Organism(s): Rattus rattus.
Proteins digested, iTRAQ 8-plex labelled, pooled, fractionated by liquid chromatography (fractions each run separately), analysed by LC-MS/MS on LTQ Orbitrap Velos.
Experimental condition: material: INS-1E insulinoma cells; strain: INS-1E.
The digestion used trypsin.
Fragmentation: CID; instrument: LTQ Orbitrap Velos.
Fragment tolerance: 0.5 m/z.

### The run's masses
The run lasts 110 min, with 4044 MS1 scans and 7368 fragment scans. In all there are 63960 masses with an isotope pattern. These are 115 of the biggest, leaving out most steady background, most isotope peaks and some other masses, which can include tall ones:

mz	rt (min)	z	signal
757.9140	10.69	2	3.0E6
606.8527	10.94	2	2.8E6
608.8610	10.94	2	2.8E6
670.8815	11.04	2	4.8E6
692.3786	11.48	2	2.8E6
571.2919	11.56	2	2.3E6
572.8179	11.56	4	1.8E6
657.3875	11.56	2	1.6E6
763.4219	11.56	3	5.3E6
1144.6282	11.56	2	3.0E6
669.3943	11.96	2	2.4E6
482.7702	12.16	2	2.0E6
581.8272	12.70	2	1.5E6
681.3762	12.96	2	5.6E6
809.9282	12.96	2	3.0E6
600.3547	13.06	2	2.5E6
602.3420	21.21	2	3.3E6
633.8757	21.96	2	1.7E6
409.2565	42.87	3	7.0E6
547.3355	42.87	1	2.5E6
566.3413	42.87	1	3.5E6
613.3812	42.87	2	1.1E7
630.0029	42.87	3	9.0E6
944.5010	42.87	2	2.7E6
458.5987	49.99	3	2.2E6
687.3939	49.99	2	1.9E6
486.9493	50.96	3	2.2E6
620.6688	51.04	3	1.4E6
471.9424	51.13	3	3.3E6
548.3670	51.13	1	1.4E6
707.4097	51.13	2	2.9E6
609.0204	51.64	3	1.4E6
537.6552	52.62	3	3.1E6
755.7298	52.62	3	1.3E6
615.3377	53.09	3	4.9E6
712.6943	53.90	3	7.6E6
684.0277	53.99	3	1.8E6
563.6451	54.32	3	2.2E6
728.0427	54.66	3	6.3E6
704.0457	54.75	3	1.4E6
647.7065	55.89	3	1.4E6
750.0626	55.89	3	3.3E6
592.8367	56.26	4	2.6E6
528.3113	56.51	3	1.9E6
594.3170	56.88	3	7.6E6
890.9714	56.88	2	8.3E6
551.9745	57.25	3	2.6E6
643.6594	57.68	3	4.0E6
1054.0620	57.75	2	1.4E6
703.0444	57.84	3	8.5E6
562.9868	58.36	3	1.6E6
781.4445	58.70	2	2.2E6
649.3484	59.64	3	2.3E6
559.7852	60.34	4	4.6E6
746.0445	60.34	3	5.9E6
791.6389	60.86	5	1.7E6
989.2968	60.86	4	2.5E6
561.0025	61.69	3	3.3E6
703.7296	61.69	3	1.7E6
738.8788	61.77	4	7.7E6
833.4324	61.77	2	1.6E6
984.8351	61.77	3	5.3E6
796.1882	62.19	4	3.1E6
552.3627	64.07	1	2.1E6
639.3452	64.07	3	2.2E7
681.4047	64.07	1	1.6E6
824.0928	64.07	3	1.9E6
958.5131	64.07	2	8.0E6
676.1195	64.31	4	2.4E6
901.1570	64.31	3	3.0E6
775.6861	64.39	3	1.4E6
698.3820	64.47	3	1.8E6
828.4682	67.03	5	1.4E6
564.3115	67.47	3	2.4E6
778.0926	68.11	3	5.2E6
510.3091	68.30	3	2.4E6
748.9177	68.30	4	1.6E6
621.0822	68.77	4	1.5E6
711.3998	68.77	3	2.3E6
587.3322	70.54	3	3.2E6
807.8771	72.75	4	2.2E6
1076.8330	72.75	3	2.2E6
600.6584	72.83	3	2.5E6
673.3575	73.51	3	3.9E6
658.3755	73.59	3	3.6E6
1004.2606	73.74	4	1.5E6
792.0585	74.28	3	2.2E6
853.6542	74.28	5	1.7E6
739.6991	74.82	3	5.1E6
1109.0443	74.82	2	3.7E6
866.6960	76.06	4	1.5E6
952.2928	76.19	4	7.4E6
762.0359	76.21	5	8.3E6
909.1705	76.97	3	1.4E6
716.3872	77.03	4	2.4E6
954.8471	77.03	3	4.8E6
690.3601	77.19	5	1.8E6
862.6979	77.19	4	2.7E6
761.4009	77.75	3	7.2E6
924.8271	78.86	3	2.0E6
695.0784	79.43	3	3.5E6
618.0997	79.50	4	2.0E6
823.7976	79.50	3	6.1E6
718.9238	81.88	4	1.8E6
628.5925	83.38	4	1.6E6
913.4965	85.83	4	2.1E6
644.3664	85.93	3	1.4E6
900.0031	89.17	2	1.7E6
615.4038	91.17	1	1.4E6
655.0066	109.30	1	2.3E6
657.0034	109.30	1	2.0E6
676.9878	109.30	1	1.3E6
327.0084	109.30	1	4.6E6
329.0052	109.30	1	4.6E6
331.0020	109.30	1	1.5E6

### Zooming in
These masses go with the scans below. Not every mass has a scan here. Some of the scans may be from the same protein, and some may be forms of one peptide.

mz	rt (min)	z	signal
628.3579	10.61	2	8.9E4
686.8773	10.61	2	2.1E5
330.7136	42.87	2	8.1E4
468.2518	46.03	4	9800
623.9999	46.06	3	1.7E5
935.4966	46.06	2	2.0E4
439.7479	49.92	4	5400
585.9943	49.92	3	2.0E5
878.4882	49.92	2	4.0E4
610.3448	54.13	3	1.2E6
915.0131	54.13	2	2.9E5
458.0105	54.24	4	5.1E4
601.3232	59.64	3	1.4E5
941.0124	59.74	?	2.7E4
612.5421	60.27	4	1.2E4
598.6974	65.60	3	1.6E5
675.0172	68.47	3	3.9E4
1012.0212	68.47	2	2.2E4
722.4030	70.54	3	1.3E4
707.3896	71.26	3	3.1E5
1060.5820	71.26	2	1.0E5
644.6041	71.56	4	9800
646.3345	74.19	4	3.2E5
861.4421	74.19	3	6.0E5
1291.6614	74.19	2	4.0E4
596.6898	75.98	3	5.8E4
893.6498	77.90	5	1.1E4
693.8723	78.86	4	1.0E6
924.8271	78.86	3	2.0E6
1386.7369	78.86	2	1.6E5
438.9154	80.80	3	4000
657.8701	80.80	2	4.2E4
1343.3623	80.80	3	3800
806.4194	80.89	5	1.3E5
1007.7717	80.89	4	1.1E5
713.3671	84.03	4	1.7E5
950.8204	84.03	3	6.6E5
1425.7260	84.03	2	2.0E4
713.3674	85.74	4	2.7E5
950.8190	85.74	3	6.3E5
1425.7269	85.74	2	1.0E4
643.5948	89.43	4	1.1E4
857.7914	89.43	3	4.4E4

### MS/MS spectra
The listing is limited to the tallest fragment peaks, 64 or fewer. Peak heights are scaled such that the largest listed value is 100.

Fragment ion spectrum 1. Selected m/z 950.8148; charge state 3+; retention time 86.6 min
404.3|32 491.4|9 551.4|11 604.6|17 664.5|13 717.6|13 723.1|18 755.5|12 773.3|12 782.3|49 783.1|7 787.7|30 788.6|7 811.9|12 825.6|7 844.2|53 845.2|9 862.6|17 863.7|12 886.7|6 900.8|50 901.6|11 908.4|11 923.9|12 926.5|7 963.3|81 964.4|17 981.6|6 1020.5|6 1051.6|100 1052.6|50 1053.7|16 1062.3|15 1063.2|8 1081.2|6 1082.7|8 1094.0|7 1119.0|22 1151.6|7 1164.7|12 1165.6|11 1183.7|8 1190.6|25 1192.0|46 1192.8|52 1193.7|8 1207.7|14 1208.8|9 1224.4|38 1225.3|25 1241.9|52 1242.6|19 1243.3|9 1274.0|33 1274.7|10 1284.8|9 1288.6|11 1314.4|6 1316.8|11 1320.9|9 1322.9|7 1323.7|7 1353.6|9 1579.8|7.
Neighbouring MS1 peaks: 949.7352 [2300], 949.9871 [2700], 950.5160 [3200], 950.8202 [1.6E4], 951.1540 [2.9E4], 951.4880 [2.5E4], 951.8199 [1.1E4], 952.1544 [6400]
Labelled peaks: y8 (981.6); y8²⁺ (491.4); y10 +PE (1207.7); y10²⁺ (604.6); y11 +I (1320.9); y12²⁺ +L (717.6); y13²⁺ +E (782.3); y16²⁺ +SC[Carbamidomethyl]D (963.3); y17²⁺ +D (1020.5); y18²⁺ +M[Oxidation] (1094.0); y20²⁺ +FI (1224.4); b1 +[iTRAQ8plex]-V (404.3); b2 +F (551.4); b3 +I (664.5); b5 +M[Oxidation]D (926.5); b8 +SC[Carbamidomethyl]D (1288.6); y10-NH3 (1190.6); y10 iso1 (1208.8)
Candidate: [iTRAQ8plex]-VFIM[Oxidation]DSC[Carbamidomethyl]DELIPEYLNFIRGV (99%)

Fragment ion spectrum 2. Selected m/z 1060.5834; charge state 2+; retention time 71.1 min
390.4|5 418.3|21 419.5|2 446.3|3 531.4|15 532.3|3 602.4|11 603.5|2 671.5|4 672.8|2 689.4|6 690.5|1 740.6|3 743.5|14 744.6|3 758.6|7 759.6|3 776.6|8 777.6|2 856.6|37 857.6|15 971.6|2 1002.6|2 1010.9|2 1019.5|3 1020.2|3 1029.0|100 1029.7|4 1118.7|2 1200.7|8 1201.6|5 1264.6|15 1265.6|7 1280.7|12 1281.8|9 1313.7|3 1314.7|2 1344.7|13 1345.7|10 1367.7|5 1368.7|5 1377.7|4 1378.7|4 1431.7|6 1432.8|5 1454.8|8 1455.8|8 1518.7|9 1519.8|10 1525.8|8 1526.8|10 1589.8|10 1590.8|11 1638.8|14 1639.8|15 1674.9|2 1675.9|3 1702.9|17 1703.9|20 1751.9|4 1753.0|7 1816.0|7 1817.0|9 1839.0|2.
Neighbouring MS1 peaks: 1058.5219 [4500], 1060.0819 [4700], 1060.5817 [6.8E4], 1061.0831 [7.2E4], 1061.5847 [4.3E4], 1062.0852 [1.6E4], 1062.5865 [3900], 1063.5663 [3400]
Labelled peaks: y4 (446.3); y7 +PTV (743.5); y8 +L (856.6); y9 +D (971.6); y12 +PEM[Oxidation] (1344.7); y13 +S (1431.7); y14 +S (1518.7); y15 +A (1589.8); y16 +I (1702.9); b1 +[iTRAQ8plex]-I (418.3); b2 +I (531.4); b3 +A (602.4); b4 +S (689.4); b5 +S (776.6); b7 +PE (1002.6); b9 +M[Oxidation]D (1264.6); b10 +L (1377.7); b13 +PTV (1674.9); b4-H2O (671.5); b5-H2O (758.6); b15-NH3 (1816.0); a1 (390.4); b1 iso1 (419.5); b2 iso1 (532.3); b3 iso1 (603.5); b4 iso1 (690.5); y7 iso1 (744.6); b5-H2O iso1 (759.6); b5 iso1 (777.6); y8 iso1 (857.6); b9 iso1 (1265.6); y12 iso1 (1345.7); b10 iso1 (1378.7); y13 iso1 (1432.8); y14 iso1 (1519.8); y15 iso1 (1590.8); b13 iso1 (1675.9); y16 iso1 (1703.9); b15-NH3 iso1 (1817.0)
Candidate: [iTRAQ8plex]-IIASSPEM[Oxidation]DLPTVSALR (99%)

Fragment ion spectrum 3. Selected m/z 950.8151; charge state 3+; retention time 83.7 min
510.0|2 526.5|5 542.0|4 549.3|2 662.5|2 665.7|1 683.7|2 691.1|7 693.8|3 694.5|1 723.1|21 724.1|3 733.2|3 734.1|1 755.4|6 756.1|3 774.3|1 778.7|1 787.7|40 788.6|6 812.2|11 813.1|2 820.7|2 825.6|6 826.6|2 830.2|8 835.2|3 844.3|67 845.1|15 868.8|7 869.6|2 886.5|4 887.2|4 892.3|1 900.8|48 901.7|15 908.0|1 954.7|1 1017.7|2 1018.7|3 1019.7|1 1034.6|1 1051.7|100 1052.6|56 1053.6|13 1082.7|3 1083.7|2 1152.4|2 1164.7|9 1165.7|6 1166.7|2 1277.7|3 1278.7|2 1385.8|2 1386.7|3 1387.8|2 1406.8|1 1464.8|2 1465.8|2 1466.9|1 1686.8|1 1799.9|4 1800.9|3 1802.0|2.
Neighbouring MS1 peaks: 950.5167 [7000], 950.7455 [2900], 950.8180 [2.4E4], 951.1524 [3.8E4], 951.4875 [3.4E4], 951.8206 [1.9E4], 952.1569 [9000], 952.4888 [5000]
Labelled peaks: y5 (662.5); y6 +Y (825.6); y8 +PE (1051.7); y8²⁺ (526.5); y9 +I (1164.7); y10 +L (1277.7); b4 (820.7); b6 +M[Oxidation]D (1082.7); b6²⁺ (542.0); b9²⁺ +SC[Carbamidomethyl]D (723.1); b10²⁺ +E (787.7); b11²⁺ +L (844.3); b12 +I (1799.9); b12²⁺ (900.8); b11-H2O²⁺ (835.2); y6 iso1 (826.6); y8 iso1 (1052.6); b6 iso1 (1083.7); y9 iso1 (1165.7); y10 iso1 (1278.7); b12 iso1 (1800.9)
Candidate: [iTRAQ8plex]-RVFIM[Oxidation]DSC[Carbamidomethyl]DELIPEYLNFIR (99%)

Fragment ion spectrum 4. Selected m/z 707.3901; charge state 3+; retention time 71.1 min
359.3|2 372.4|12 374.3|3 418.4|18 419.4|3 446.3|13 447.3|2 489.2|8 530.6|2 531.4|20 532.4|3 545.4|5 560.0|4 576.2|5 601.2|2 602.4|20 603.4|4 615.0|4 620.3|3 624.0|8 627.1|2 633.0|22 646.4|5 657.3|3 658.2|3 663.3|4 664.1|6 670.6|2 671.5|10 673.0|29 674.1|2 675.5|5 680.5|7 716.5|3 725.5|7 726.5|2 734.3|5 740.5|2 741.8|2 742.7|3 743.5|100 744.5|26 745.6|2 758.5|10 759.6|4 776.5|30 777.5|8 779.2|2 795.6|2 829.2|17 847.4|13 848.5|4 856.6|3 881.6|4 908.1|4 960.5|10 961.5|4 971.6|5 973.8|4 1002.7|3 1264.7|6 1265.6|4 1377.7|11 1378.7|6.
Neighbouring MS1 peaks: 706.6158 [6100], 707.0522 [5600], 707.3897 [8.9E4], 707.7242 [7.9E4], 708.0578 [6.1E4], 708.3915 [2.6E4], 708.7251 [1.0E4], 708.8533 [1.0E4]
Same neutral mass as scan 2, in a different charge state and at about the same time. Recurring here: that scan's b5, b7, b9, b10, y4, y7, y8 and y9.
Labelled peaks: y3 +ALR (359.3); y4 +S (446.3); y5 +V (545.4); y6 +T (646.4); y7 +P (743.5); y7²⁺ (372.4); y8 +L (856.6); y9 +D (971.6); y10²⁺ +M[Oxidation] (560.0); y12²⁺ +PE (673.0); y13²⁺ +S (716.5); y15²⁺ +AS (795.6); b1 +[iTRAQ8plex]-I (418.4); b2 +I (531.4); b3 +A (602.4); b5 +SS (776.5); b7 +PE (1002.7); b9 +M[Oxidation]D (1264.7); b9²⁺ (633.0); b10 +L (1377.7); b14²⁺ (881.6); y7-H2O (725.5); b4-H2O (671.5); b5-H2O (758.5); b13-H2O²⁺ (829.2); b1 iso1 (419.4); y4 iso1 (447.3); b2 iso1 (532.4); b3 iso1 (603.4); y7 iso1 (744.5); b5-H2O iso1 (759.6); b5 iso1 (777.5); b9 iso1 (1265.6); b10 iso1 (1378.7)
Candidate: [iTRAQ8plex]-IIASSPEM[Oxidation]DLPTVSALR (99%)

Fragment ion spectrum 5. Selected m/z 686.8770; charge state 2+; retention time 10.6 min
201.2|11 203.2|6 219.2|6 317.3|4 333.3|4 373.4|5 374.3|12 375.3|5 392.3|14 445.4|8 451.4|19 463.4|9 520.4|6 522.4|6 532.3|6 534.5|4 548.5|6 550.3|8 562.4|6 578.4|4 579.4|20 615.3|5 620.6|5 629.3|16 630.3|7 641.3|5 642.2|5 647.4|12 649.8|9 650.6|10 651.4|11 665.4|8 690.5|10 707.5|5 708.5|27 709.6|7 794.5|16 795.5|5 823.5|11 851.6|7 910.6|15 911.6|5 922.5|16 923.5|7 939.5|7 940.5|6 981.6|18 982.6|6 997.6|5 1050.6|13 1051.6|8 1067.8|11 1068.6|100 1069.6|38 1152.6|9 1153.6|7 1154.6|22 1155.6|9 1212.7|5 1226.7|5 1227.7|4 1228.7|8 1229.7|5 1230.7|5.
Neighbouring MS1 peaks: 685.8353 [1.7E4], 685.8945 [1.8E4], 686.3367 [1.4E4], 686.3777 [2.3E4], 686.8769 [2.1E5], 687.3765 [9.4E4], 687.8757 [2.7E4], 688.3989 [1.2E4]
Labelled peaks: y1 +K[iTRAQ8plex] (451.4); y3 +GA (579.4); y4 +E (708.5); y5 +D (823.5); y6 +S (910.6); y7 +A (981.6); b1 +[iTRAQ8plex]-S (392.3); b2 +A (463.4); b3 +S (550.3); b4 +D (665.4); b5 +E (794.5); b6 +G (851.6); b7 +A (922.5); y3-NH3 (562.4); y4-H2O (690.5); b2-H2O (445.4); b3-H2O (532.3); b4-H2O (647.4); y4 iso1 (709.6); b5 iso1 (795.5); y6 iso1 (911.6); b7 iso1 (923.5); y7 iso1 (982.6)
Candidate: [iTRAQ8plex]-SASDEGAK[iTRAQ8plex] (99%)

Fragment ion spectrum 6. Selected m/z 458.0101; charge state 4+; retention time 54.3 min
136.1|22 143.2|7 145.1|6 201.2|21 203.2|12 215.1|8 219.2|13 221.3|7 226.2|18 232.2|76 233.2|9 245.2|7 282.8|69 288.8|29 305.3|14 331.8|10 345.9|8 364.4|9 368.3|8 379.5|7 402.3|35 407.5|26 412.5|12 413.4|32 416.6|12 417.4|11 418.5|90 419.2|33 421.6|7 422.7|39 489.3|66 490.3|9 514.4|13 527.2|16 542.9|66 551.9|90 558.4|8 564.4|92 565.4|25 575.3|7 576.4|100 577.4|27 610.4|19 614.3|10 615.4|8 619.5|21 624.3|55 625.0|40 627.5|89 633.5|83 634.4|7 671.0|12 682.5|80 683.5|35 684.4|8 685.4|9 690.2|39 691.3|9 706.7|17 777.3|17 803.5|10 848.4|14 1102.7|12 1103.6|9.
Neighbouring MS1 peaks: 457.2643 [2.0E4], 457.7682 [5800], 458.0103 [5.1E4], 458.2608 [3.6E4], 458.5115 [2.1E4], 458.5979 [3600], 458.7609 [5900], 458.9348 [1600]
Labelled peaks: y1²⁺ +K[iTRAQ8plex] (226.2); y2 +L (564.4); y2²⁺ (282.8); y3²⁺ +Y (364.4); y6²⁺ +GQD (514.4); y8²⁺ +PE (627.5); y9²⁺ +S (671.0); y10²⁺ +A (706.7); b1 +[iTRAQ8plex]-I (418.5); b2 +A (489.3); b2²⁺ (245.2); b3 +S (576.4); b8 (1102.7); b8²⁺ (551.9); b9²⁺ +Y (633.5); b10²⁺ +L (690.2); b3-H2O (558.4); b8-H2O²⁺ (542.9); b9-H2O²⁺ (624.3); imm. Y (136.1); b2 iso1 (490.3); y2 iso1 (565.4); b3 iso1 (577.4); b8 iso1 (1103.6)
Candidate: [iTRAQ8plex]-IASPEGQDYLK[iTRAQ8plex] (99%)

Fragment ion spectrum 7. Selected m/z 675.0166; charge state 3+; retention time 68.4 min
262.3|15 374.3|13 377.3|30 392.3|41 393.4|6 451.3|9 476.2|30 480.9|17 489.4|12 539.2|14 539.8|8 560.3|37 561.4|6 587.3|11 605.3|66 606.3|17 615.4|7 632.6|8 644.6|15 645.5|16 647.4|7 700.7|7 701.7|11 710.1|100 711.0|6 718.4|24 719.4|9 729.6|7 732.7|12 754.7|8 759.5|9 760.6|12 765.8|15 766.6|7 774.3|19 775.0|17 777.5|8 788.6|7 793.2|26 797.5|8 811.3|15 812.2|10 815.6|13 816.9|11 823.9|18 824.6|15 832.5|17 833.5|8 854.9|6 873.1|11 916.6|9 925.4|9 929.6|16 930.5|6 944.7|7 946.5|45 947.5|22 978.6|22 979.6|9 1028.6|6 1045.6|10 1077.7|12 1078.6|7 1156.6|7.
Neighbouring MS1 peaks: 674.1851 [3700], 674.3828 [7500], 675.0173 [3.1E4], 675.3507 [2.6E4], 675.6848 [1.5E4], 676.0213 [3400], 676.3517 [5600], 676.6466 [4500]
Labelled peaks: y2 +SR (262.3); y3 +D (377.3); y4 +V (476.2); y5 +E (605.3); y6 +L (718.4); y7 +N (832.5); y8 +N (946.5); y9 +V (1045.6); y10²⁺ +W[Dioxidation] (632.6); y12²⁺ +IS (732.7); b1 +[iTRAQ8plex]-S (392.3); b2 +P (489.4); b3 +A (560.3); b5 +IS (760.6); b6 +W[Dioxidation] (978.6); b7 +V (1077.7); b10²⁺ +NNL (710.1); b11²⁺ +E (774.3); b12²⁺ +V (823.9); y9-NH3 (1028.6); b9-H2O²⁺ (644.6); a4 (645.5); b1 iso1 (393.4); b3 iso1 (561.4); y5 iso1 (606.3); y6 iso1 (719.4); y7 iso1 (833.5); y8 iso1 (947.5); b6 iso1 (979.6); b7 iso1 (1078.6)
Candidate: [iTRAQ8plex]-SPAISW[Dioxidation]VNNLEVDSR (90%)

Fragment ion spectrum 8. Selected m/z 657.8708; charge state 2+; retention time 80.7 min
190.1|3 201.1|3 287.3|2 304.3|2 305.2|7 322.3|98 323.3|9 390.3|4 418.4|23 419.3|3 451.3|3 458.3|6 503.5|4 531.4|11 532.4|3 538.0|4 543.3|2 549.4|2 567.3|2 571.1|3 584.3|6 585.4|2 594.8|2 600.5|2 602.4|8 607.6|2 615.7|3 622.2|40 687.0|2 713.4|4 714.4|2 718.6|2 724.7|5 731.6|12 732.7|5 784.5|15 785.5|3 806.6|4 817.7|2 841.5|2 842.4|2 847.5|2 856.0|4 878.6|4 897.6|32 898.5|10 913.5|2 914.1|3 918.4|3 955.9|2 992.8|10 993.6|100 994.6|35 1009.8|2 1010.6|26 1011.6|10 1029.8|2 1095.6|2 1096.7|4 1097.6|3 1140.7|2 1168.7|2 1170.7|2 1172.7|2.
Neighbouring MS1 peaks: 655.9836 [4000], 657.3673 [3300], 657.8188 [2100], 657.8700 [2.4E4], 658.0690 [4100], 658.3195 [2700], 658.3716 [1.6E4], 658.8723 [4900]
Labelled peaks: y2 +FR (322.3); y4 +FD (584.3); y5 +E (713.4); y6 +A (784.5); y7 +L (897.6); b1 +[iTRAQ8plex]-L (418.4); b2 +L (531.4); b3 +A (602.4); b4 +E (731.6); b5 +F (878.6); b6 +D (993.6); b7 +F (1140.7); y2-H2O (304.3); y2-NH3 (305.2); y4-NH3 (567.3); a1 (390.3); a2 (503.5); b2 iso1 (532.4); y4 iso1 (585.4); y5 iso1 (714.4); b4 iso1 (732.7); y6 iso1 (785.5); y7 iso1 (898.5); b6 iso1 (994.6)
Candidate: [iTRAQ8plex]-LLAEFDFR (99%)

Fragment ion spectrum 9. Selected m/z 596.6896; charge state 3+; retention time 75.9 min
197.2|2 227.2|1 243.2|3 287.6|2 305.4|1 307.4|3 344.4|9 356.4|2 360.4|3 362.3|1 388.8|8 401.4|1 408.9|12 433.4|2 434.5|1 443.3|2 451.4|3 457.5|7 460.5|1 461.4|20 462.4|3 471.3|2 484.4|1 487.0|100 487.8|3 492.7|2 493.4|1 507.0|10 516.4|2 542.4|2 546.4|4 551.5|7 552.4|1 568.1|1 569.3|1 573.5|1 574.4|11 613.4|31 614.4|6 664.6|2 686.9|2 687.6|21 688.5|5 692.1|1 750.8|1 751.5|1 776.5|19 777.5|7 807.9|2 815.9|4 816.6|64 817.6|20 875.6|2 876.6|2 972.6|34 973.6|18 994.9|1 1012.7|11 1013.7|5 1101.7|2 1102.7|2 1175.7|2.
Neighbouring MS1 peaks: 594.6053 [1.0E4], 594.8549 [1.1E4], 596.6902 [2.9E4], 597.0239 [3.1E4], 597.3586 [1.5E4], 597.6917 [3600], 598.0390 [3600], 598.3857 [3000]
Labelled peaks: y5 (613.4); y5²⁺ (307.4); y6 +Y (776.5); y6²⁺ (388.8); y7 +V (875.6); y8 +P (972.6); y8²⁺ (487.0); y9 +E (1101.7); y9²⁺ (551.5); b2 +[iTRAQ8plex]-GV (461.4); b3 +L (574.4); b4 +I (687.6); b4²⁺ (344.4); b5 +E (816.6); b5²⁺ (408.9); b6²⁺ +P (457.5); b7 +V (1012.7); b7²⁺ (507.0); b8 +Y (1175.7); y9-H2O²⁺ (542.4); a3 (546.4); b2 iso1 (462.4); y5 iso1 (614.4); b4 iso1 (688.5); y6 iso1 (777.5); b5 iso1 (817.6); y7 iso1 (876.6); y8 iso1 (973.6); b7 iso1 (1013.7); y9 iso1 (1102.7)
Candidate: [iTRAQ8plex]-GVLIEPVYPDIIR (99%)

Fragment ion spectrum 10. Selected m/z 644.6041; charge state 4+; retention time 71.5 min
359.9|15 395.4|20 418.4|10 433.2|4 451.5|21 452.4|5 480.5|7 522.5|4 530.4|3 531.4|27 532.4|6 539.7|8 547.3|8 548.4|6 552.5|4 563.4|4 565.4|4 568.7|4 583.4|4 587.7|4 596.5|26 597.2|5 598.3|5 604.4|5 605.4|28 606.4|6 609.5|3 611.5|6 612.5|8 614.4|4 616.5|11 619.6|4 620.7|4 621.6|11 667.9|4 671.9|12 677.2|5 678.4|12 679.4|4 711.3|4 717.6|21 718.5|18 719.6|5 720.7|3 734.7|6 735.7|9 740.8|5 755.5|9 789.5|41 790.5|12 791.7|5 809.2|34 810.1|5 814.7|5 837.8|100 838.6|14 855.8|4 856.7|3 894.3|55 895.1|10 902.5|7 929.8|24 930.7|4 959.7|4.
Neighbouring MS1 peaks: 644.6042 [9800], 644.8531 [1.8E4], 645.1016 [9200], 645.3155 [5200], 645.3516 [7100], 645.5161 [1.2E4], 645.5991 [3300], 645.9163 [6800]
Labelled peaks: y3 +ENR (418.4); y4 +E (547.3); y7²⁺ +YK[iTRAQ8plex]V (621.6); y8²⁺ +I (678.4); y9²⁺ +D (735.7); y10²⁺ +F (809.2); y11²⁺ +G (837.8); y12²⁺ +I (894.3); y12³⁺ (596.5); y13²⁺ +A (929.8); b3 +[iTRAQ8plex]-GEN (605.4); b5 +LA (789.5); b7 +IG (959.7); b3 iso1 (606.4); b5 iso1 (790.5)
Candidate: [iTRAQ8plex]-GENLAIGFDIYK[iTRAQ8plex]VEENR (99%)

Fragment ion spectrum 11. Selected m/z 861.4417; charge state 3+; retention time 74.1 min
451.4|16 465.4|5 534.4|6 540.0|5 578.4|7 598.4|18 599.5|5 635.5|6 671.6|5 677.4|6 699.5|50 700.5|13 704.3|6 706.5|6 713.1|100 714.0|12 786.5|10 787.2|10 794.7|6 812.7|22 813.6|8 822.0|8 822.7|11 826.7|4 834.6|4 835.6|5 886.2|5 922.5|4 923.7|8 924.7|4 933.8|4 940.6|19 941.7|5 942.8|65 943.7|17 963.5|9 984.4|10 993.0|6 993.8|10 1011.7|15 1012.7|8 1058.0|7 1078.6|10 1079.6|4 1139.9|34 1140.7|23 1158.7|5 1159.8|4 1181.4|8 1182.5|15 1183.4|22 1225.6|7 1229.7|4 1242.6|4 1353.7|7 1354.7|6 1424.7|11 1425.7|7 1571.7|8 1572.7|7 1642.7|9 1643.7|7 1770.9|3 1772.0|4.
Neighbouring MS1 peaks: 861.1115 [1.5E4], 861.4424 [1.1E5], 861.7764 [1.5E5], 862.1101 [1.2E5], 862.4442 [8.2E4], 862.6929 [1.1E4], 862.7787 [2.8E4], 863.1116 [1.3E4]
Labelled peaks: y1 +K[iTRAQ8plex] (451.4); y2 +M[Oxidation] (598.4); y3 +T (699.5); y4 +L (812.7); y5 +Q (940.6); y6 +A (1011.7); y7 +F (1158.7); y8 +A (1229.7); b1 +[iTRAQ8plex]-C[Carbamidomethyl] (465.4); b2 +I (578.4); b3 +Q (706.5); b4 +E (835.6); b5 +Q (963.5); b6 +D (1078.6); b7 +F (1225.6); b8 +Q (1353.7); b8²⁺ (677.4); b9 +A (1424.7); b9²⁺ (713.1); b10 +F (1571.7); b10²⁺ (786.5); b11 +A (1642.7); b11²⁺ (822.0); b12 +Q (1770.9); b12²⁺ (886.2); b13²⁺ +L (942.8); b14²⁺ +T (993.0); y5-H2O (922.5); y5-NH3 (923.7); y2 iso1 (599.5); y3 iso1 (700.5); y4 iso1 (813.6); y5-NH3 iso1 (924.7); y5 iso1 (941.7); y6 iso1 (1012.7); b6 iso1 (1079.6); y7 iso1 (1159.8); b8 iso1 (1354.7); b9 iso1 (1425.7); b10 iso1 (1572.7); b11 iso1 (1643.7); b12 iso1 (1772.0)
Candidate: [iTRAQ8plex]-C[Carbamidomethyl]IQEQDFQAFAQLTM[Oxidation]K[iTRAQ8plex] (99%)

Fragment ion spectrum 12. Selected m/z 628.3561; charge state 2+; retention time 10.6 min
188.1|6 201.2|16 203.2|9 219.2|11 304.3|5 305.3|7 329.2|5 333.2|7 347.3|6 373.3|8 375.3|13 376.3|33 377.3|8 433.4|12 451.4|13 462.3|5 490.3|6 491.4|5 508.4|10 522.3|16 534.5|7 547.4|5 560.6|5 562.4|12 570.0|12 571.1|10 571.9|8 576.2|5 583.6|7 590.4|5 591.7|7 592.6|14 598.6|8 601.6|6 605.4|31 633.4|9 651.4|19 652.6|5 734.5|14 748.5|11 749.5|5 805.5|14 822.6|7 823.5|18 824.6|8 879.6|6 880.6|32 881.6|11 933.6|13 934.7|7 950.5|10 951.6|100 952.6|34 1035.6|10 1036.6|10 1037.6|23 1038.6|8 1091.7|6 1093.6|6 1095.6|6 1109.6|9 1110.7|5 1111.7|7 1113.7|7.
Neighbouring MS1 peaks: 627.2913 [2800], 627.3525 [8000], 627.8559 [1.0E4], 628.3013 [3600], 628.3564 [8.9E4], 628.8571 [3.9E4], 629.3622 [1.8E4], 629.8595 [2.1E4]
Labelled peaks: y1 +K[iTRAQ8plex] (451.4); y2 +A (522.3); y3 +E (651.4); y5 +GD (823.5); y6 +G (880.6); b1 +[iTRAQ8plex]-A (376.3); b2 +G (433.4); b3 +G (490.3); b4 +D (605.4); b5 +E (734.5); b6 +A (805.5); y3-H2O (633.4); y4-H2O (748.5); a3 (462.3); b1 iso1 (377.3); y3 iso1 (652.6); y5 iso1 (824.6); y6 iso1 (881.6)
Candidate: [iTRAQ8plex]-AGGDEAK[iTRAQ8plex] (99%)

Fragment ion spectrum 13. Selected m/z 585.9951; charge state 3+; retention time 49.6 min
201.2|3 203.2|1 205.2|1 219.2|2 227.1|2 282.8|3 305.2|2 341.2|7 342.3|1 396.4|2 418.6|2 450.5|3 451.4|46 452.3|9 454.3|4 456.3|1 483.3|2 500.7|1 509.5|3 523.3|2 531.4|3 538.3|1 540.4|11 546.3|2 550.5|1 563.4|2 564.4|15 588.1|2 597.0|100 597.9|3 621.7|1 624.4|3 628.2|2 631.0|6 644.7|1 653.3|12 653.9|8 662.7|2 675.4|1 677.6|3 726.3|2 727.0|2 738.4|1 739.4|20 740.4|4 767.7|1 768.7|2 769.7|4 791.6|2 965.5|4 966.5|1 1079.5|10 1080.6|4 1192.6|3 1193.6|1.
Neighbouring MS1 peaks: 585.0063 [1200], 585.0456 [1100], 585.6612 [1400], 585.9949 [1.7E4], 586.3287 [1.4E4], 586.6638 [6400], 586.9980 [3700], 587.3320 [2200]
Labelled peaks: y1 +K[iTRAQ8plex] (451.4); y2 +I (564.4); y2²⁺ (282.8); y3 +I (677.6); y4 +N (791.6); y4²⁺ (396.4); y6²⁺ +PE (509.5); b3 +[iTRAQ8plex]-M[Oxidation]AT (624.4); b4 +D (739.4); b6 +PE (965.5); b7 +N (1079.5); b7²⁺ (540.4); b8 +I (1192.6); b8²⁺ (597.0); b7-H2O²⁺ (531.4); y9²⁺ or b9²⁺ (653.3); b4 iso1 (740.4); b6 iso1 (966.5); b7 iso1 (1080.6); b8 iso1 (1193.6)
Candidate: [iTRAQ8plex]-M[Oxidation]ATDPENIIK[iTRAQ8plex] (99%)

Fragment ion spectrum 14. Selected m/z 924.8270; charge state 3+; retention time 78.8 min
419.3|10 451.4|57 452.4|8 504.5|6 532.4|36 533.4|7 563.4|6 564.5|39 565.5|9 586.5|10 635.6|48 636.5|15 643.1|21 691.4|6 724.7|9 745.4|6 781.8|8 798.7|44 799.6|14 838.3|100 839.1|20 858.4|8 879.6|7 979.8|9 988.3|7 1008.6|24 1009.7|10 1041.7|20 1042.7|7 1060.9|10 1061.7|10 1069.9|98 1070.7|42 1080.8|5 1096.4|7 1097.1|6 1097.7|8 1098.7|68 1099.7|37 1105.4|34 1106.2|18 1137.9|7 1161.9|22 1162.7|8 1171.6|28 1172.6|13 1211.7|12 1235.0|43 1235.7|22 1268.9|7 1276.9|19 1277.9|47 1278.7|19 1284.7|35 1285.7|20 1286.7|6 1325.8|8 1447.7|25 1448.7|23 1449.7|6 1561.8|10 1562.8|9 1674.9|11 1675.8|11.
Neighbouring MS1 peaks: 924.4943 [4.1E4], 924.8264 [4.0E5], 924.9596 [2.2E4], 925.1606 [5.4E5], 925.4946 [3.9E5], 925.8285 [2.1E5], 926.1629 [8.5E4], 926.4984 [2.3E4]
Labelled peaks: y1 +K[iTRAQ8plex] (451.4); y2 +L (564.5); y3 +A (635.6); y4 +Y (798.7); y6 +DQ (1041.7); y7 +G (1098.7); y8 +L (1211.7); y9 +N (1325.8); b1 +[iTRAQ8plex]-N (419.3); b2 +L (532.4); b5 +PSY (879.6); b6 +E (1008.6); b7 +Y (1171.6); b7²⁺ (586.5); b8 +L (1284.7); b8²⁺ (643.1); b9 +Y (1447.7); b9²⁺ (724.7); b10 +N (1561.8); b10²⁺ (781.8); b11 +L (1674.9); b11²⁺ (838.3); b14²⁺ +GDQ (988.3); b15²⁺ +Y (1069.9); b16²⁺ +A (1105.4); b17²⁺ +L (1161.9); y7-H2O (1080.8); a2 (504.5); y1 iso1 (452.4); b2 iso1 (533.4); y2 iso1 (565.5); y3 iso1 (636.5); y4 iso1 (799.6); b6 iso1 (1009.7); y6 iso1 (1042.7); y7 iso1 (1099.7); b7 iso1 (1172.6); b8 iso1 (1285.7); b9 iso1 (1448.7); b10 iso1 (1562.8); b11 iso1 (1675.8)
Candidate: [iTRAQ8plex]-NLPSYEYLYNLGDQYALK[iTRAQ8plex] (99%)

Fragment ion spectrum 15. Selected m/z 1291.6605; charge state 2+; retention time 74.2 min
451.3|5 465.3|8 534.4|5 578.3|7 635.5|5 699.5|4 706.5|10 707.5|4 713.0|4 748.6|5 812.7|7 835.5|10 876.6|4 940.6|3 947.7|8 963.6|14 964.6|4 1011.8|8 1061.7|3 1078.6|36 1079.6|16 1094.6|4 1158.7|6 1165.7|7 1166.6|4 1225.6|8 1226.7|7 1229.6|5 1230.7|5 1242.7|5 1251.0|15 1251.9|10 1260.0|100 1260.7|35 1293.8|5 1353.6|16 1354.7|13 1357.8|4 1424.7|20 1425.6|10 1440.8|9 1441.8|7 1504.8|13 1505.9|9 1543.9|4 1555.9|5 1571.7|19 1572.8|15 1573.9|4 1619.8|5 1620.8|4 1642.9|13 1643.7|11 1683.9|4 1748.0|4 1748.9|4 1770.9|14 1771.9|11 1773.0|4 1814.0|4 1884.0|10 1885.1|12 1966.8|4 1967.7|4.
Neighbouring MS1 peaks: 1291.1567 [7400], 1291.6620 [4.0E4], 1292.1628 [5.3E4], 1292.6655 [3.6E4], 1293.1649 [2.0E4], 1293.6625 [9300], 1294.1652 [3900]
The same neutral mass as scan 11, in a different charge state and at about the same time. Recurring here: that scan's b12, y1, y3, y4, y5, y6, y7 and y8.
Labelled peaks: y1 +K[iTRAQ8plex] (451.3); y3 +TM[Oxidation] (699.5); y4 +L (812.7); y5 +Q (940.6); y6 +A (1011.8); y7 +F (1158.7); y8 +A (1229.6); y9 +Q (1357.8); y10 +F (1504.8); y11 +D (1619.8); y12 +Q (1748.0); b1 +[iTRAQ8plex]-C[Carbamidomethyl] (465.3); b2 +I (578.3); b3 +Q (706.5); b4 +E (835.5); b5 +Q (963.6); b6 +D (1078.6); b7 +F (1225.6); b8 +Q (1353.6); b9 +A (1424.7); b10 +F (1571.7); b11 +A (1642.9); b12 +Q (1770.9); b13 +L (1884.0); b6-NH3 (1061.7); a10 (1543.9); b3 iso1 (707.5); b5 iso1 (964.6); b6 iso1 (1079.6); b7 iso1 (1226.7); y8 iso1 (1230.7); b8 iso1 (1354.7); b9 iso1 (1425.6); y10 iso1 (1505.9); b10 iso1 (1572.8); y11 iso1 (1620.8); b11 iso1 (1643.7); y12 iso1 (1748.9); b12 iso1 (1771.9); b13 iso1 (1885.1)
Candidate: [iTRAQ8plex]-C[Carbamidomethyl]IQEQDFQAFAQLTM[Oxidation]K[iTRAQ8plex] (99%)

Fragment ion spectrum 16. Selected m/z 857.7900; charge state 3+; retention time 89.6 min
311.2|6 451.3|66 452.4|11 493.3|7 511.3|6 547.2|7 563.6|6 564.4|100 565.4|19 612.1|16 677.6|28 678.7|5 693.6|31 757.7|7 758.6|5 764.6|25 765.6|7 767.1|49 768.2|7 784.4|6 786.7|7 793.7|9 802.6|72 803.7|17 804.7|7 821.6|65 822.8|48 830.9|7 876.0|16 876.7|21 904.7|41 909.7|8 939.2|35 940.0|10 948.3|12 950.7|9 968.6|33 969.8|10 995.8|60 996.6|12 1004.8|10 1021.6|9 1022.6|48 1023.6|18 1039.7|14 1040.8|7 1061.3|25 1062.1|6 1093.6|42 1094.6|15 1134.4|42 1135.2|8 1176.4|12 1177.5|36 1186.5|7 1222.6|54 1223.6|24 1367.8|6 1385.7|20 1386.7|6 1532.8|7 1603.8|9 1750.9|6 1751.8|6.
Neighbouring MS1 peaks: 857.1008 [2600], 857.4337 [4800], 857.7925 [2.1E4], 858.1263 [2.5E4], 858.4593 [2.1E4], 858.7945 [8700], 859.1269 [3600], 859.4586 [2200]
Labelled peaks: y1 +K[iTRAQ8plex] (451.3); y2 +L (564.4); y3 +L (677.6); y4 +S (764.6); y5 +G (821.6); y6 +F (968.6); y7 +A (1039.7); b5 (909.7); b6 +L (1022.6); b7 +A (1093.6); b8 +E (1222.6); b8²⁺ (612.1); b9 +Y (1385.7); b9²⁺ (693.6); b10²⁺ +M[Oxidation] (767.1); b11 +A (1603.8); b11²⁺ (802.6); b12 +F (1750.9); b12²⁺ (876.0); b13²⁺ +G (904.7); b14²⁺ +S (948.3); b15²⁺ +L (1004.8); b16²⁺ +L (1061.3); y6-H2O (950.7); y7-H2O (1021.6); b9-H2O (1367.8); b14-H2O²⁺ (939.2); b15-H2O²⁺ (995.8); y1 iso1 (452.4); y2 iso1 (565.4); y3 iso1 (678.7); y4 iso1 (765.6); y6 iso1 (969.8); b6 iso1 (1023.6); y7 iso1 (1040.8); b7 iso1 (1094.6); b8 iso1 (1223.6); b9 iso1 (1386.7); b12 iso1 (1751.8)
Candidate: [iTRAQ8plex]-TVDW[Dioxidation]ALAEYM[Oxidation]AFGSLLK[iTRAQ8plex] (80%)

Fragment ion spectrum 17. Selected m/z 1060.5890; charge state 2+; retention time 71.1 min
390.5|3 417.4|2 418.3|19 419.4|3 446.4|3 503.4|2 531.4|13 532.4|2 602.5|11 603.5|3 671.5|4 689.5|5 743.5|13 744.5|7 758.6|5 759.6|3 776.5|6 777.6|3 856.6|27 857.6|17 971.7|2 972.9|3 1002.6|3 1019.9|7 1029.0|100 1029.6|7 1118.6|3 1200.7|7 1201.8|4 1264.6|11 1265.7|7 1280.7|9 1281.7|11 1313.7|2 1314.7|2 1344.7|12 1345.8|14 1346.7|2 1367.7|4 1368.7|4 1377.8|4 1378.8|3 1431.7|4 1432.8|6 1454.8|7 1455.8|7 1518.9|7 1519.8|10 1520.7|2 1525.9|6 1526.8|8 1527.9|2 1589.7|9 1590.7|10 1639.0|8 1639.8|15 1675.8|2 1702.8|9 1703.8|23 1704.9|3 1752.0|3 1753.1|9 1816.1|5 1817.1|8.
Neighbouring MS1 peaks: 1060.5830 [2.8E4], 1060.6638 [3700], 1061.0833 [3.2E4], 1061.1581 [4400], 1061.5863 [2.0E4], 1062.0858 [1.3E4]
The same precursor as scan 2 and at about the same time. Recurring here: scan 2's y4, y7, y8, y12, y13, y14, y15 and y16.
Labelled peaks: y4 (446.4); y7 +PTV (743.5); y8 +L (856.6); y10 +M[Oxidation]D (1118.6); y12 +PE (1344.7); y13 +S (1431.7); y14 +S (1518.9); y15 +A (1589.7); y16 +I (1702.8); b1 +[iTRAQ8plex]-I (418.3); b2 +I (531.4); b3 +A (602.5); b4 +S (689.5); b5 +S (776.5); b7 +PE (1002.6); b9 +M[Oxidation]D (1264.6); b10 +L (1377.8); b4-H2O (671.5); b5-H2O (758.6); a1 (390.5); a2 (503.4); b1 iso1 (419.4); b2 iso1 (532.4); b3 iso1 (603.5); y7 iso1 (744.5); b5-H2O iso1 (759.6); b5 iso1 (777.6); y8 iso1 (857.6); b9 iso1 (1265.7); b10 iso1 (1378.8); y15 iso1 (1590.7)
Candidate: [iTRAQ8plex]-IIASSPEM[Oxidation]DLPTVSALR (90%)

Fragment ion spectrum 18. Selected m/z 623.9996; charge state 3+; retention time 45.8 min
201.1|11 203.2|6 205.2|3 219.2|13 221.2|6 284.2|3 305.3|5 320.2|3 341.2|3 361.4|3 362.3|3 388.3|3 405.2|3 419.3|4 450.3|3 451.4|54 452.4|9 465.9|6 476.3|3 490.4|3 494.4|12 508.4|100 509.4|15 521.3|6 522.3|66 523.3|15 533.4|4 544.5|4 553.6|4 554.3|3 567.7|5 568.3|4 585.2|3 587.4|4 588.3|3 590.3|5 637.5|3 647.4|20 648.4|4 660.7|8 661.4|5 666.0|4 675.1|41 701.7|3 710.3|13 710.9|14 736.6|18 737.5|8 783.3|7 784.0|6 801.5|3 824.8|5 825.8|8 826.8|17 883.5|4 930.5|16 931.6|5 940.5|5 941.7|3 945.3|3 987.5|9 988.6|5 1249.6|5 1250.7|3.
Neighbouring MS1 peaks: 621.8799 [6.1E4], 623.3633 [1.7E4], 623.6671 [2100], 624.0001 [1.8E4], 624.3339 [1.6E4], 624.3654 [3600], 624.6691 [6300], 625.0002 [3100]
Labelled peaks: y1 +K[iTRAQ8plex] (451.4); y2 +A (522.3); y4 +DV (736.6); y5 +F (883.5); y6 +G (940.5); b2 +[iTRAQ8plex]-GG (419.3); b3 +G (476.3); b4 +G (533.4); b5 +G (590.3); b6 +G (647.4); b8 +PG (801.5); b9 +E (930.5); b9²⁺ (465.9); b10 +G (987.5); b10²⁺ (494.4); b12 +FD (1249.6); b13²⁺ +V (675.1); b14²⁺ +A (710.3); y1 iso1 (452.4); y2 iso1 (523.3); b6 iso1 (648.4); y4 iso1 (737.5); b9 iso1 (931.6); y6 iso1 (941.7); b10 iso1 (988.6); b12 iso1 (1250.7)
Candidate: [iTRAQ8plex]-GGGGGGPGEGFDVAK[iTRAQ8plex] (99%)

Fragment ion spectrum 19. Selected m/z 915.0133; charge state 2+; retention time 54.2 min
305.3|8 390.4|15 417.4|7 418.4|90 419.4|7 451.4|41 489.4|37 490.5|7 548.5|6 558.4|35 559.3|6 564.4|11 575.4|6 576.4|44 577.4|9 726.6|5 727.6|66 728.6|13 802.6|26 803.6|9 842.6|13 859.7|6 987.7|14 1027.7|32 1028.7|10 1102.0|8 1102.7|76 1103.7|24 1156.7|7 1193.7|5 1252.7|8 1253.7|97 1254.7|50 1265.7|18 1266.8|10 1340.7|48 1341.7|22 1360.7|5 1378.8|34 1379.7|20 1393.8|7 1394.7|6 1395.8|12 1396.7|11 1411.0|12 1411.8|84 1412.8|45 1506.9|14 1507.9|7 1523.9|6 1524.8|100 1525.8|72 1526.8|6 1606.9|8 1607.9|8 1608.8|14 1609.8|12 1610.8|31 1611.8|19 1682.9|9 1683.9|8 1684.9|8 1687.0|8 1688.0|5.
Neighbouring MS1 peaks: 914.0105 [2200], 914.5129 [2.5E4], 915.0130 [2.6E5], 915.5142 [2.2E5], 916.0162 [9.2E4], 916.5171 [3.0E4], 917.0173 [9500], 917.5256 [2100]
The same neutral mass as scan 6, at another charge and at about the same time. The peaks in common include that scan's b1, b2, b3, b8 and y2.
Labelled peaks: y1 +K[iTRAQ8plex] (451.4); y2 +L (564.4); y3 +Y (727.6); y4 +D (842.6); y6 +GQ (1027.7); y7 +E (1156.7); y8 +P (1253.7); y9 +S (1340.7); y10 +A (1411.8); b1 +[iTRAQ8plex]-I (418.4); b2 +A (489.4); b3 +S (576.4); b5 +PE (802.6); b6 +G (859.7); b7 +Q (987.7); b8 +D (1102.7); b9 +Y (1265.7); b10 +L (1378.8); y10-H2O (1393.8); b3-H2O (558.4); b10-H2O (1360.7); a1 (390.4); a3 (548.5); b1 iso1 (419.4); b2 iso1 (490.5); b3-H2O iso1 (559.3); b3 iso1 (577.4); y3 iso1 (728.6); b5 iso1 (803.6); y6 iso1 (1028.7); b8 iso1 (1103.7); y8 iso1 (1254.7); b9 iso1 (1266.8); y9 iso1 (1341.7); b10 iso1 (1379.7); y10 iso1 (1412.8)
Candidate: [iTRAQ8plex]-IASPEGQDYLK[iTRAQ8plex] (99%)

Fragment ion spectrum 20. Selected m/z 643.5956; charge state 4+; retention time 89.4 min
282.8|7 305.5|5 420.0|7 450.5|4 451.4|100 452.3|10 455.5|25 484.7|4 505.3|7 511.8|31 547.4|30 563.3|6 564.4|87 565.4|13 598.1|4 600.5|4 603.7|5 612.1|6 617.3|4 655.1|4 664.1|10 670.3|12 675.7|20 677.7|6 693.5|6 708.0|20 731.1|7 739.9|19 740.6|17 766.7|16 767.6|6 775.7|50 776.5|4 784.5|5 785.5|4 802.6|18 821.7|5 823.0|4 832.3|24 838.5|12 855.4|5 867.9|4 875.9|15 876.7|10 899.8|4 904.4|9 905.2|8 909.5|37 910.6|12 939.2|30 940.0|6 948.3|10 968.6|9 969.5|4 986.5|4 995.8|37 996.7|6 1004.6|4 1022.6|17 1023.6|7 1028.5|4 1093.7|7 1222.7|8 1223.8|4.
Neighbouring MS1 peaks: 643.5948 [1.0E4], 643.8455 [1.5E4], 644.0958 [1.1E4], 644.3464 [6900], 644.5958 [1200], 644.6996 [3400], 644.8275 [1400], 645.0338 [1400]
Labelled peaks: y1 +K[iTRAQ8plex] (451.4); y2 +L (564.4); y2²⁺ (282.8); y3 +L (677.7); y5 +GS (821.7); y6 +F (968.6); y9²⁺ +YM[Oxidation]A (675.7); y10²⁺ +E (739.9); y11²⁺ +A (775.7); y12²⁺ +L (832.3); b2 +[iTRAQ8plex]-TV (505.3); b4 +DW[Dioxidation] (838.5); b5 +A (909.5); b5²⁺ (455.5); b6 +L (1022.6); b6²⁺ (511.8); b7 +A (1093.7); b8 +E (1222.7); b9²⁺ +Y (693.5); b11²⁺ +M[Oxidation]A (802.6); b12²⁺ +F (875.9); b13²⁺ +G (904.4); b14²⁺ +S (948.3); y12-H2O²⁺ (823.0); b14-H2O²⁺ (939.2); b15-H2O²⁺ (995.8); y2-NH3 or b7²⁺ (547.4); y1 iso1 (452.3); y2 iso1 (565.4); b5 iso1 (910.6); y6 iso1 (969.5); b6 iso1 (1023.6); b8 iso1 (1223.8)
Candidate: [iTRAQ8plex]-TVDW[Dioxidation]ALAEYM[Oxidation]AFGSLLK[iTRAQ8plex] (85%)

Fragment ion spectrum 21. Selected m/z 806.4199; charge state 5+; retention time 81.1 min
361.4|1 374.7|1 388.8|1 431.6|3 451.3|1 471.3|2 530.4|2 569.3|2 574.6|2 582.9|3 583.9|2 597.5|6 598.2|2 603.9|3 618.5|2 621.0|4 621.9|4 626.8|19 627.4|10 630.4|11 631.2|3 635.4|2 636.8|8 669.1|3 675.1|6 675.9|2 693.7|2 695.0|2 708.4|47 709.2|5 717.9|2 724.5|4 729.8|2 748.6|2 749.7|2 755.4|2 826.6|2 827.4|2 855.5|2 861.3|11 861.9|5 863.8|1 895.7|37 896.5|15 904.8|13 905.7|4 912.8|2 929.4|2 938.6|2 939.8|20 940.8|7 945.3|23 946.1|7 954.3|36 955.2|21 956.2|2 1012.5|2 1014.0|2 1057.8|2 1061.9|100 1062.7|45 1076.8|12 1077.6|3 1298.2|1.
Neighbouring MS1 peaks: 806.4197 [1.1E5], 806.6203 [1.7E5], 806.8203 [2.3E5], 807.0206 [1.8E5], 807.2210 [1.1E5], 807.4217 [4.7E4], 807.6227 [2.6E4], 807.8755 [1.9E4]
Labelled peaks: y7²⁺ (582.9); y9²⁺ +IA (675.1); y10²⁺ +V (724.5); y12²⁺ +GF (826.6); y14²⁺ +PE (939.8); y16²⁺ +PF (1061.9); y16³⁺ (708.4); b3 +[iTRAQ8plex]-TTQ (635.4); b13²⁺ (904.8); b14²⁺ +V (954.3); b12²⁺ or b5 (861.3)
Candidate: [iTRAQ8plex]-TTQLIEM[Oxidation]LHADM[Oxidation]SVPFPEGFVIANDVDNK[iTRAQ8plex]R (90%)

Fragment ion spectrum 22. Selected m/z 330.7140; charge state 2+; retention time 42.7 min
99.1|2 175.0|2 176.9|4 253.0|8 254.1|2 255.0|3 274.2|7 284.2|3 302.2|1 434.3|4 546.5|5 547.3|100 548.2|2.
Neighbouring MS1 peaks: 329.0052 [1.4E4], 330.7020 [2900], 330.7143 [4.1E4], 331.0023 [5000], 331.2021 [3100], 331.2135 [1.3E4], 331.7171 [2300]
Labelled peaks: none
Candidate: unknown

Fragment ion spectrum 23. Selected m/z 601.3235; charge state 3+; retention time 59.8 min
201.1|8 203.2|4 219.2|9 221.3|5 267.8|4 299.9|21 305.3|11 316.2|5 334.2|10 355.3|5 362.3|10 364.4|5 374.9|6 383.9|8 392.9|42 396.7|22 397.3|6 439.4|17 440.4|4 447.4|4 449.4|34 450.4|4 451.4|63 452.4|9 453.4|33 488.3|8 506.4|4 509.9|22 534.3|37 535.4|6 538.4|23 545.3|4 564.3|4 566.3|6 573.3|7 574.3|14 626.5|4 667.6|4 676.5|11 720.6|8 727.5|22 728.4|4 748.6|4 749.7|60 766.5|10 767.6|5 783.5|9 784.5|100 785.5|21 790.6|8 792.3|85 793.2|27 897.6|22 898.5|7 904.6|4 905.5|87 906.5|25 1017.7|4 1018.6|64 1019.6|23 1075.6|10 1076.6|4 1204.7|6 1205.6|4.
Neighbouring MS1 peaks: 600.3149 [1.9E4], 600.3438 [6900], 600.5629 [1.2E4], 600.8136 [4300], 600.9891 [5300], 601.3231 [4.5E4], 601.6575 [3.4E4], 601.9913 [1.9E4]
Labelled peaks: y1 +K[iTRAQ8plex] (451.4); y2²⁺ +M[Oxidation] (299.9); y3 +E (727.5); y3²⁺ (364.4); y4 +G (784.5); y4²⁺ (392.9); y5 +L (897.6); y5²⁺ (449.4); b1 +[iTRAQ8plex]-G (362.3); b3 +PD (574.3); b5 +W[Dioxidation]I (905.5); b5²⁺ (453.4); b6 +L (1018.6); b6²⁺ (509.9); b7 +G (1075.6); b7²⁺ (538.4); b8 +E (1204.7); b9²⁺ +M[Oxidation] (676.5); y4-H2O (766.5); y1 iso1 (452.4); y3 iso1 (728.4); y4-H2O iso1 (767.6); y4 iso1 (785.5); y5 iso1 (898.5); b5 iso1 (906.5); b6 iso1 (1019.6); b7 iso1 (1076.6); b8 iso1 (1205.6)
Candidate: [iTRAQ8plex]-GPDW[Dioxidation]ILGEM[Oxidation]K[iTRAQ8plex] (90%)

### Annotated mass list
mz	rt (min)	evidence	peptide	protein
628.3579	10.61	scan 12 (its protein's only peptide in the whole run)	[iTRAQ8plex]-AGGDEAK[iTRAQ8plex]	Nherf1 (rests on one peptide)
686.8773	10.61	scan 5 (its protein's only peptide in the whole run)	[iTRAQ8plex]-SASDEGAK[iTRAQ8plex]	Neu1 (rests on one peptide)
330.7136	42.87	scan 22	no label	-
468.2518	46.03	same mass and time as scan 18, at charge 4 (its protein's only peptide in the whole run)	[iTRAQ8plex]-GGGGGGPGEGFDVAK[iTRAQ8plex]	Drg1 (rests on one peptide)
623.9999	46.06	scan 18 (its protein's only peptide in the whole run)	[iTRAQ8plex]-GGGGGGPGEGFDVAK[iTRAQ8plex]	Drg1 (rests on one peptide)
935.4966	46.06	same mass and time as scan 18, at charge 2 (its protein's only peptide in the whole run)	[iTRAQ8plex]-GGGGGGPGEGFDVAK[iTRAQ8plex]	Drg1 (rests on one peptide)
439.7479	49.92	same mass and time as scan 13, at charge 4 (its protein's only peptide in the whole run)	[iTRAQ8plex]-M[Oxidation]ATDPENIIK[iTRAQ8plex]	Syp (rests on one peptide)
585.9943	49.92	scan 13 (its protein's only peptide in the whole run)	[iTRAQ8plex]-M[Oxidation]ATDPENIIK[iTRAQ8plex]	Syp (rests on one peptide)
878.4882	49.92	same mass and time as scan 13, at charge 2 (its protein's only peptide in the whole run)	[iTRAQ8plex]-M[Oxidation]ATDPENIIK[iTRAQ8plex]	Syp (rests on one peptide)
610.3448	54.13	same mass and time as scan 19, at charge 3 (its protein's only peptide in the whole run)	[iTRAQ8plex]-IASPEGQDYLK[iTRAQ8plex]	Rtcb (rests on one peptide)
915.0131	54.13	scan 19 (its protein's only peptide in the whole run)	[iTRAQ8plex]-IASPEGQDYLK[iTRAQ8plex]	Rtcb (rests on one peptide)
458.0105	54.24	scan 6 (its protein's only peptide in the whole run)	[iTRAQ8plex]-IASPEGQDYLK[iTRAQ8plex]	Rtcb (rests on one peptide)
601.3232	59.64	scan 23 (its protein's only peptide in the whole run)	[iTRAQ8plex]-GPDW[Dioxidation]ILGEM[Oxidation]K[iTRAQ8plex]	Ndufv1 (rests on one peptide)
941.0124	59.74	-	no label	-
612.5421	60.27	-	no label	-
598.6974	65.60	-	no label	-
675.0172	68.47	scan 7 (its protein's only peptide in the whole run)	[iTRAQ8plex]-SPAISW[Dioxidation]VNNLEVDSR	Uggt1 (rests on one peptide)
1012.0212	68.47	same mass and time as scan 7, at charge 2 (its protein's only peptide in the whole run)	[iTRAQ8plex]-SPAISW[Dioxidation]VNNLEVDSR	Uggt1 (rests on one peptide)
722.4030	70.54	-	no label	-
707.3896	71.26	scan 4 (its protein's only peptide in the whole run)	[iTRAQ8plex]-IIASSPEM[Oxidation]DLPTVSALR	Pycr2 (rests on one peptide)
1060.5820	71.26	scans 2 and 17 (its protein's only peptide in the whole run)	[iTRAQ8plex]-IIASSPEM[Oxidation]DLPTVSALR	Pycr2 (rests on one peptide)
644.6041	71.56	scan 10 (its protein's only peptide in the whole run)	[iTRAQ8plex]-GENLAIGFDIYK[iTRAQ8plex]VEENR	Capn5 (rests on one peptide)
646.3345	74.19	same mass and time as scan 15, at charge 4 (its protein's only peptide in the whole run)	[iTRAQ8plex]-C[Carbamidomethyl]IQEQDFQAFAQLTM[Oxidation]K[iTRAQ8plex]	Mvd (rests on one peptide)
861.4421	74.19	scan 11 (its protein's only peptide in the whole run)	[iTRAQ8plex]-C[Carbamidomethyl]IQEQDFQAFAQLTM[Oxidation]K[iTRAQ8plex]	Mvd (rests on one peptide)
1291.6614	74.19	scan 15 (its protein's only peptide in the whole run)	[iTRAQ8plex]-C[Carbamidomethyl]IQEQDFQAFAQLTM[Oxidation]K[iTRAQ8plex]	Mvd (rests on one peptide)
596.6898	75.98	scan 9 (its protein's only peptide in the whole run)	[iTRAQ8plex]-GVLIEPVYPDIIR	Ppp2r5b (rests on one peptide)
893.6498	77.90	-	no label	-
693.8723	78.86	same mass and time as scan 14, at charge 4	[iTRAQ8plex]-NLPSYEYLYNLGDQYALK[iTRAQ8plex]	Rpn1
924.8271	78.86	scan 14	[iTRAQ8plex]-NLPSYEYLYNLGDQYALK[iTRAQ8plex]	Rpn1
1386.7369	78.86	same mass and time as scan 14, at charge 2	[iTRAQ8plex]-NLPSYEYLYNLGDQYALK[iTRAQ8plex]	Rpn1
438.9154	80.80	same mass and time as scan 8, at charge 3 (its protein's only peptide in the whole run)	[iTRAQ8plex]-LLAEFDFR	Gas6 (rests on one peptide)
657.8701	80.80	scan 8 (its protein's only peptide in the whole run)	[iTRAQ8plex]-LLAEFDFR	Gas6 (rests on one peptide)
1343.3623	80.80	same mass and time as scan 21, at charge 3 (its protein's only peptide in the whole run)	[iTRAQ8plex]-TTQLIEM[Oxidation]LHADM[Oxidation]SVPFPEGFVIANDVDNK[iTRAQ8plex]R	Nsun2 (rests on one peptide)
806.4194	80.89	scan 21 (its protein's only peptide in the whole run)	[iTRAQ8plex]-TTQLIEM[Oxidation]LHADM[Oxidation]SVPFPEGFVIANDVDNK[iTRAQ8plex]R	Nsun2 (rests on one peptide)
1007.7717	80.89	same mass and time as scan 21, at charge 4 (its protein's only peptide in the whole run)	[iTRAQ8plex]-TTQLIEM[Oxidation]LHADM[Oxidation]SVPFPEGFVIANDVDNK[iTRAQ8plex]R	Nsun2 (rests on one peptide)
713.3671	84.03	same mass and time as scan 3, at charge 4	[iTRAQ8plex]-RVFIM[Oxidation]DSC[Carbamidomethyl]DELIPEYLNFIR	Hsp90ab1
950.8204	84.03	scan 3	[iTRAQ8plex]-RVFIM[Oxidation]DSC[Carbamidomethyl]DELIPEYLNFIR	Hsp90ab1
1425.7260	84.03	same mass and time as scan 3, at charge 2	[iTRAQ8plex]-RVFIM[Oxidation]DSC[Carbamidomethyl]DELIPEYLNFIR	Hsp90ab1
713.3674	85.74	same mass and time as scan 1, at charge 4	[iTRAQ8plex]-VFIM[Oxidation]DSC[Carbamidomethyl]DELIPEYLNFIRGV	Hsp90ab1
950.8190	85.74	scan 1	[iTRAQ8plex]-VFIM[Oxidation]DSC[Carbamidomethyl]DELIPEYLNFIRGV	Hsp90ab1
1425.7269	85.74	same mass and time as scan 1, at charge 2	[iTRAQ8plex]-VFIM[Oxidation]DSC[Carbamidomethyl]DELIPEYLNFIRGV	Hsp90ab1
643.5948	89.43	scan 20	[iTRAQ8plex]-TVDW[Dioxidation]ALAEYM[Oxidation]AFGSLLK[iTRAQ8plex]	Ogdh (or a close relative)
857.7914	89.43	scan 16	[iTRAQ8plex]-TVDW[Dioxidation]ALAEYM[Oxidation]AFGSLLK[iTRAQ8plex] (uncertain)	Ogdh (or a close relative), if the peptide is right

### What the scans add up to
- Scans 1 and 3: 2 peptides of Heat shock protein HSP 90-beta (Hsp90ab1, P34058, Rattus norvegicus). These scans cover residues 359-380 of its 724 residues.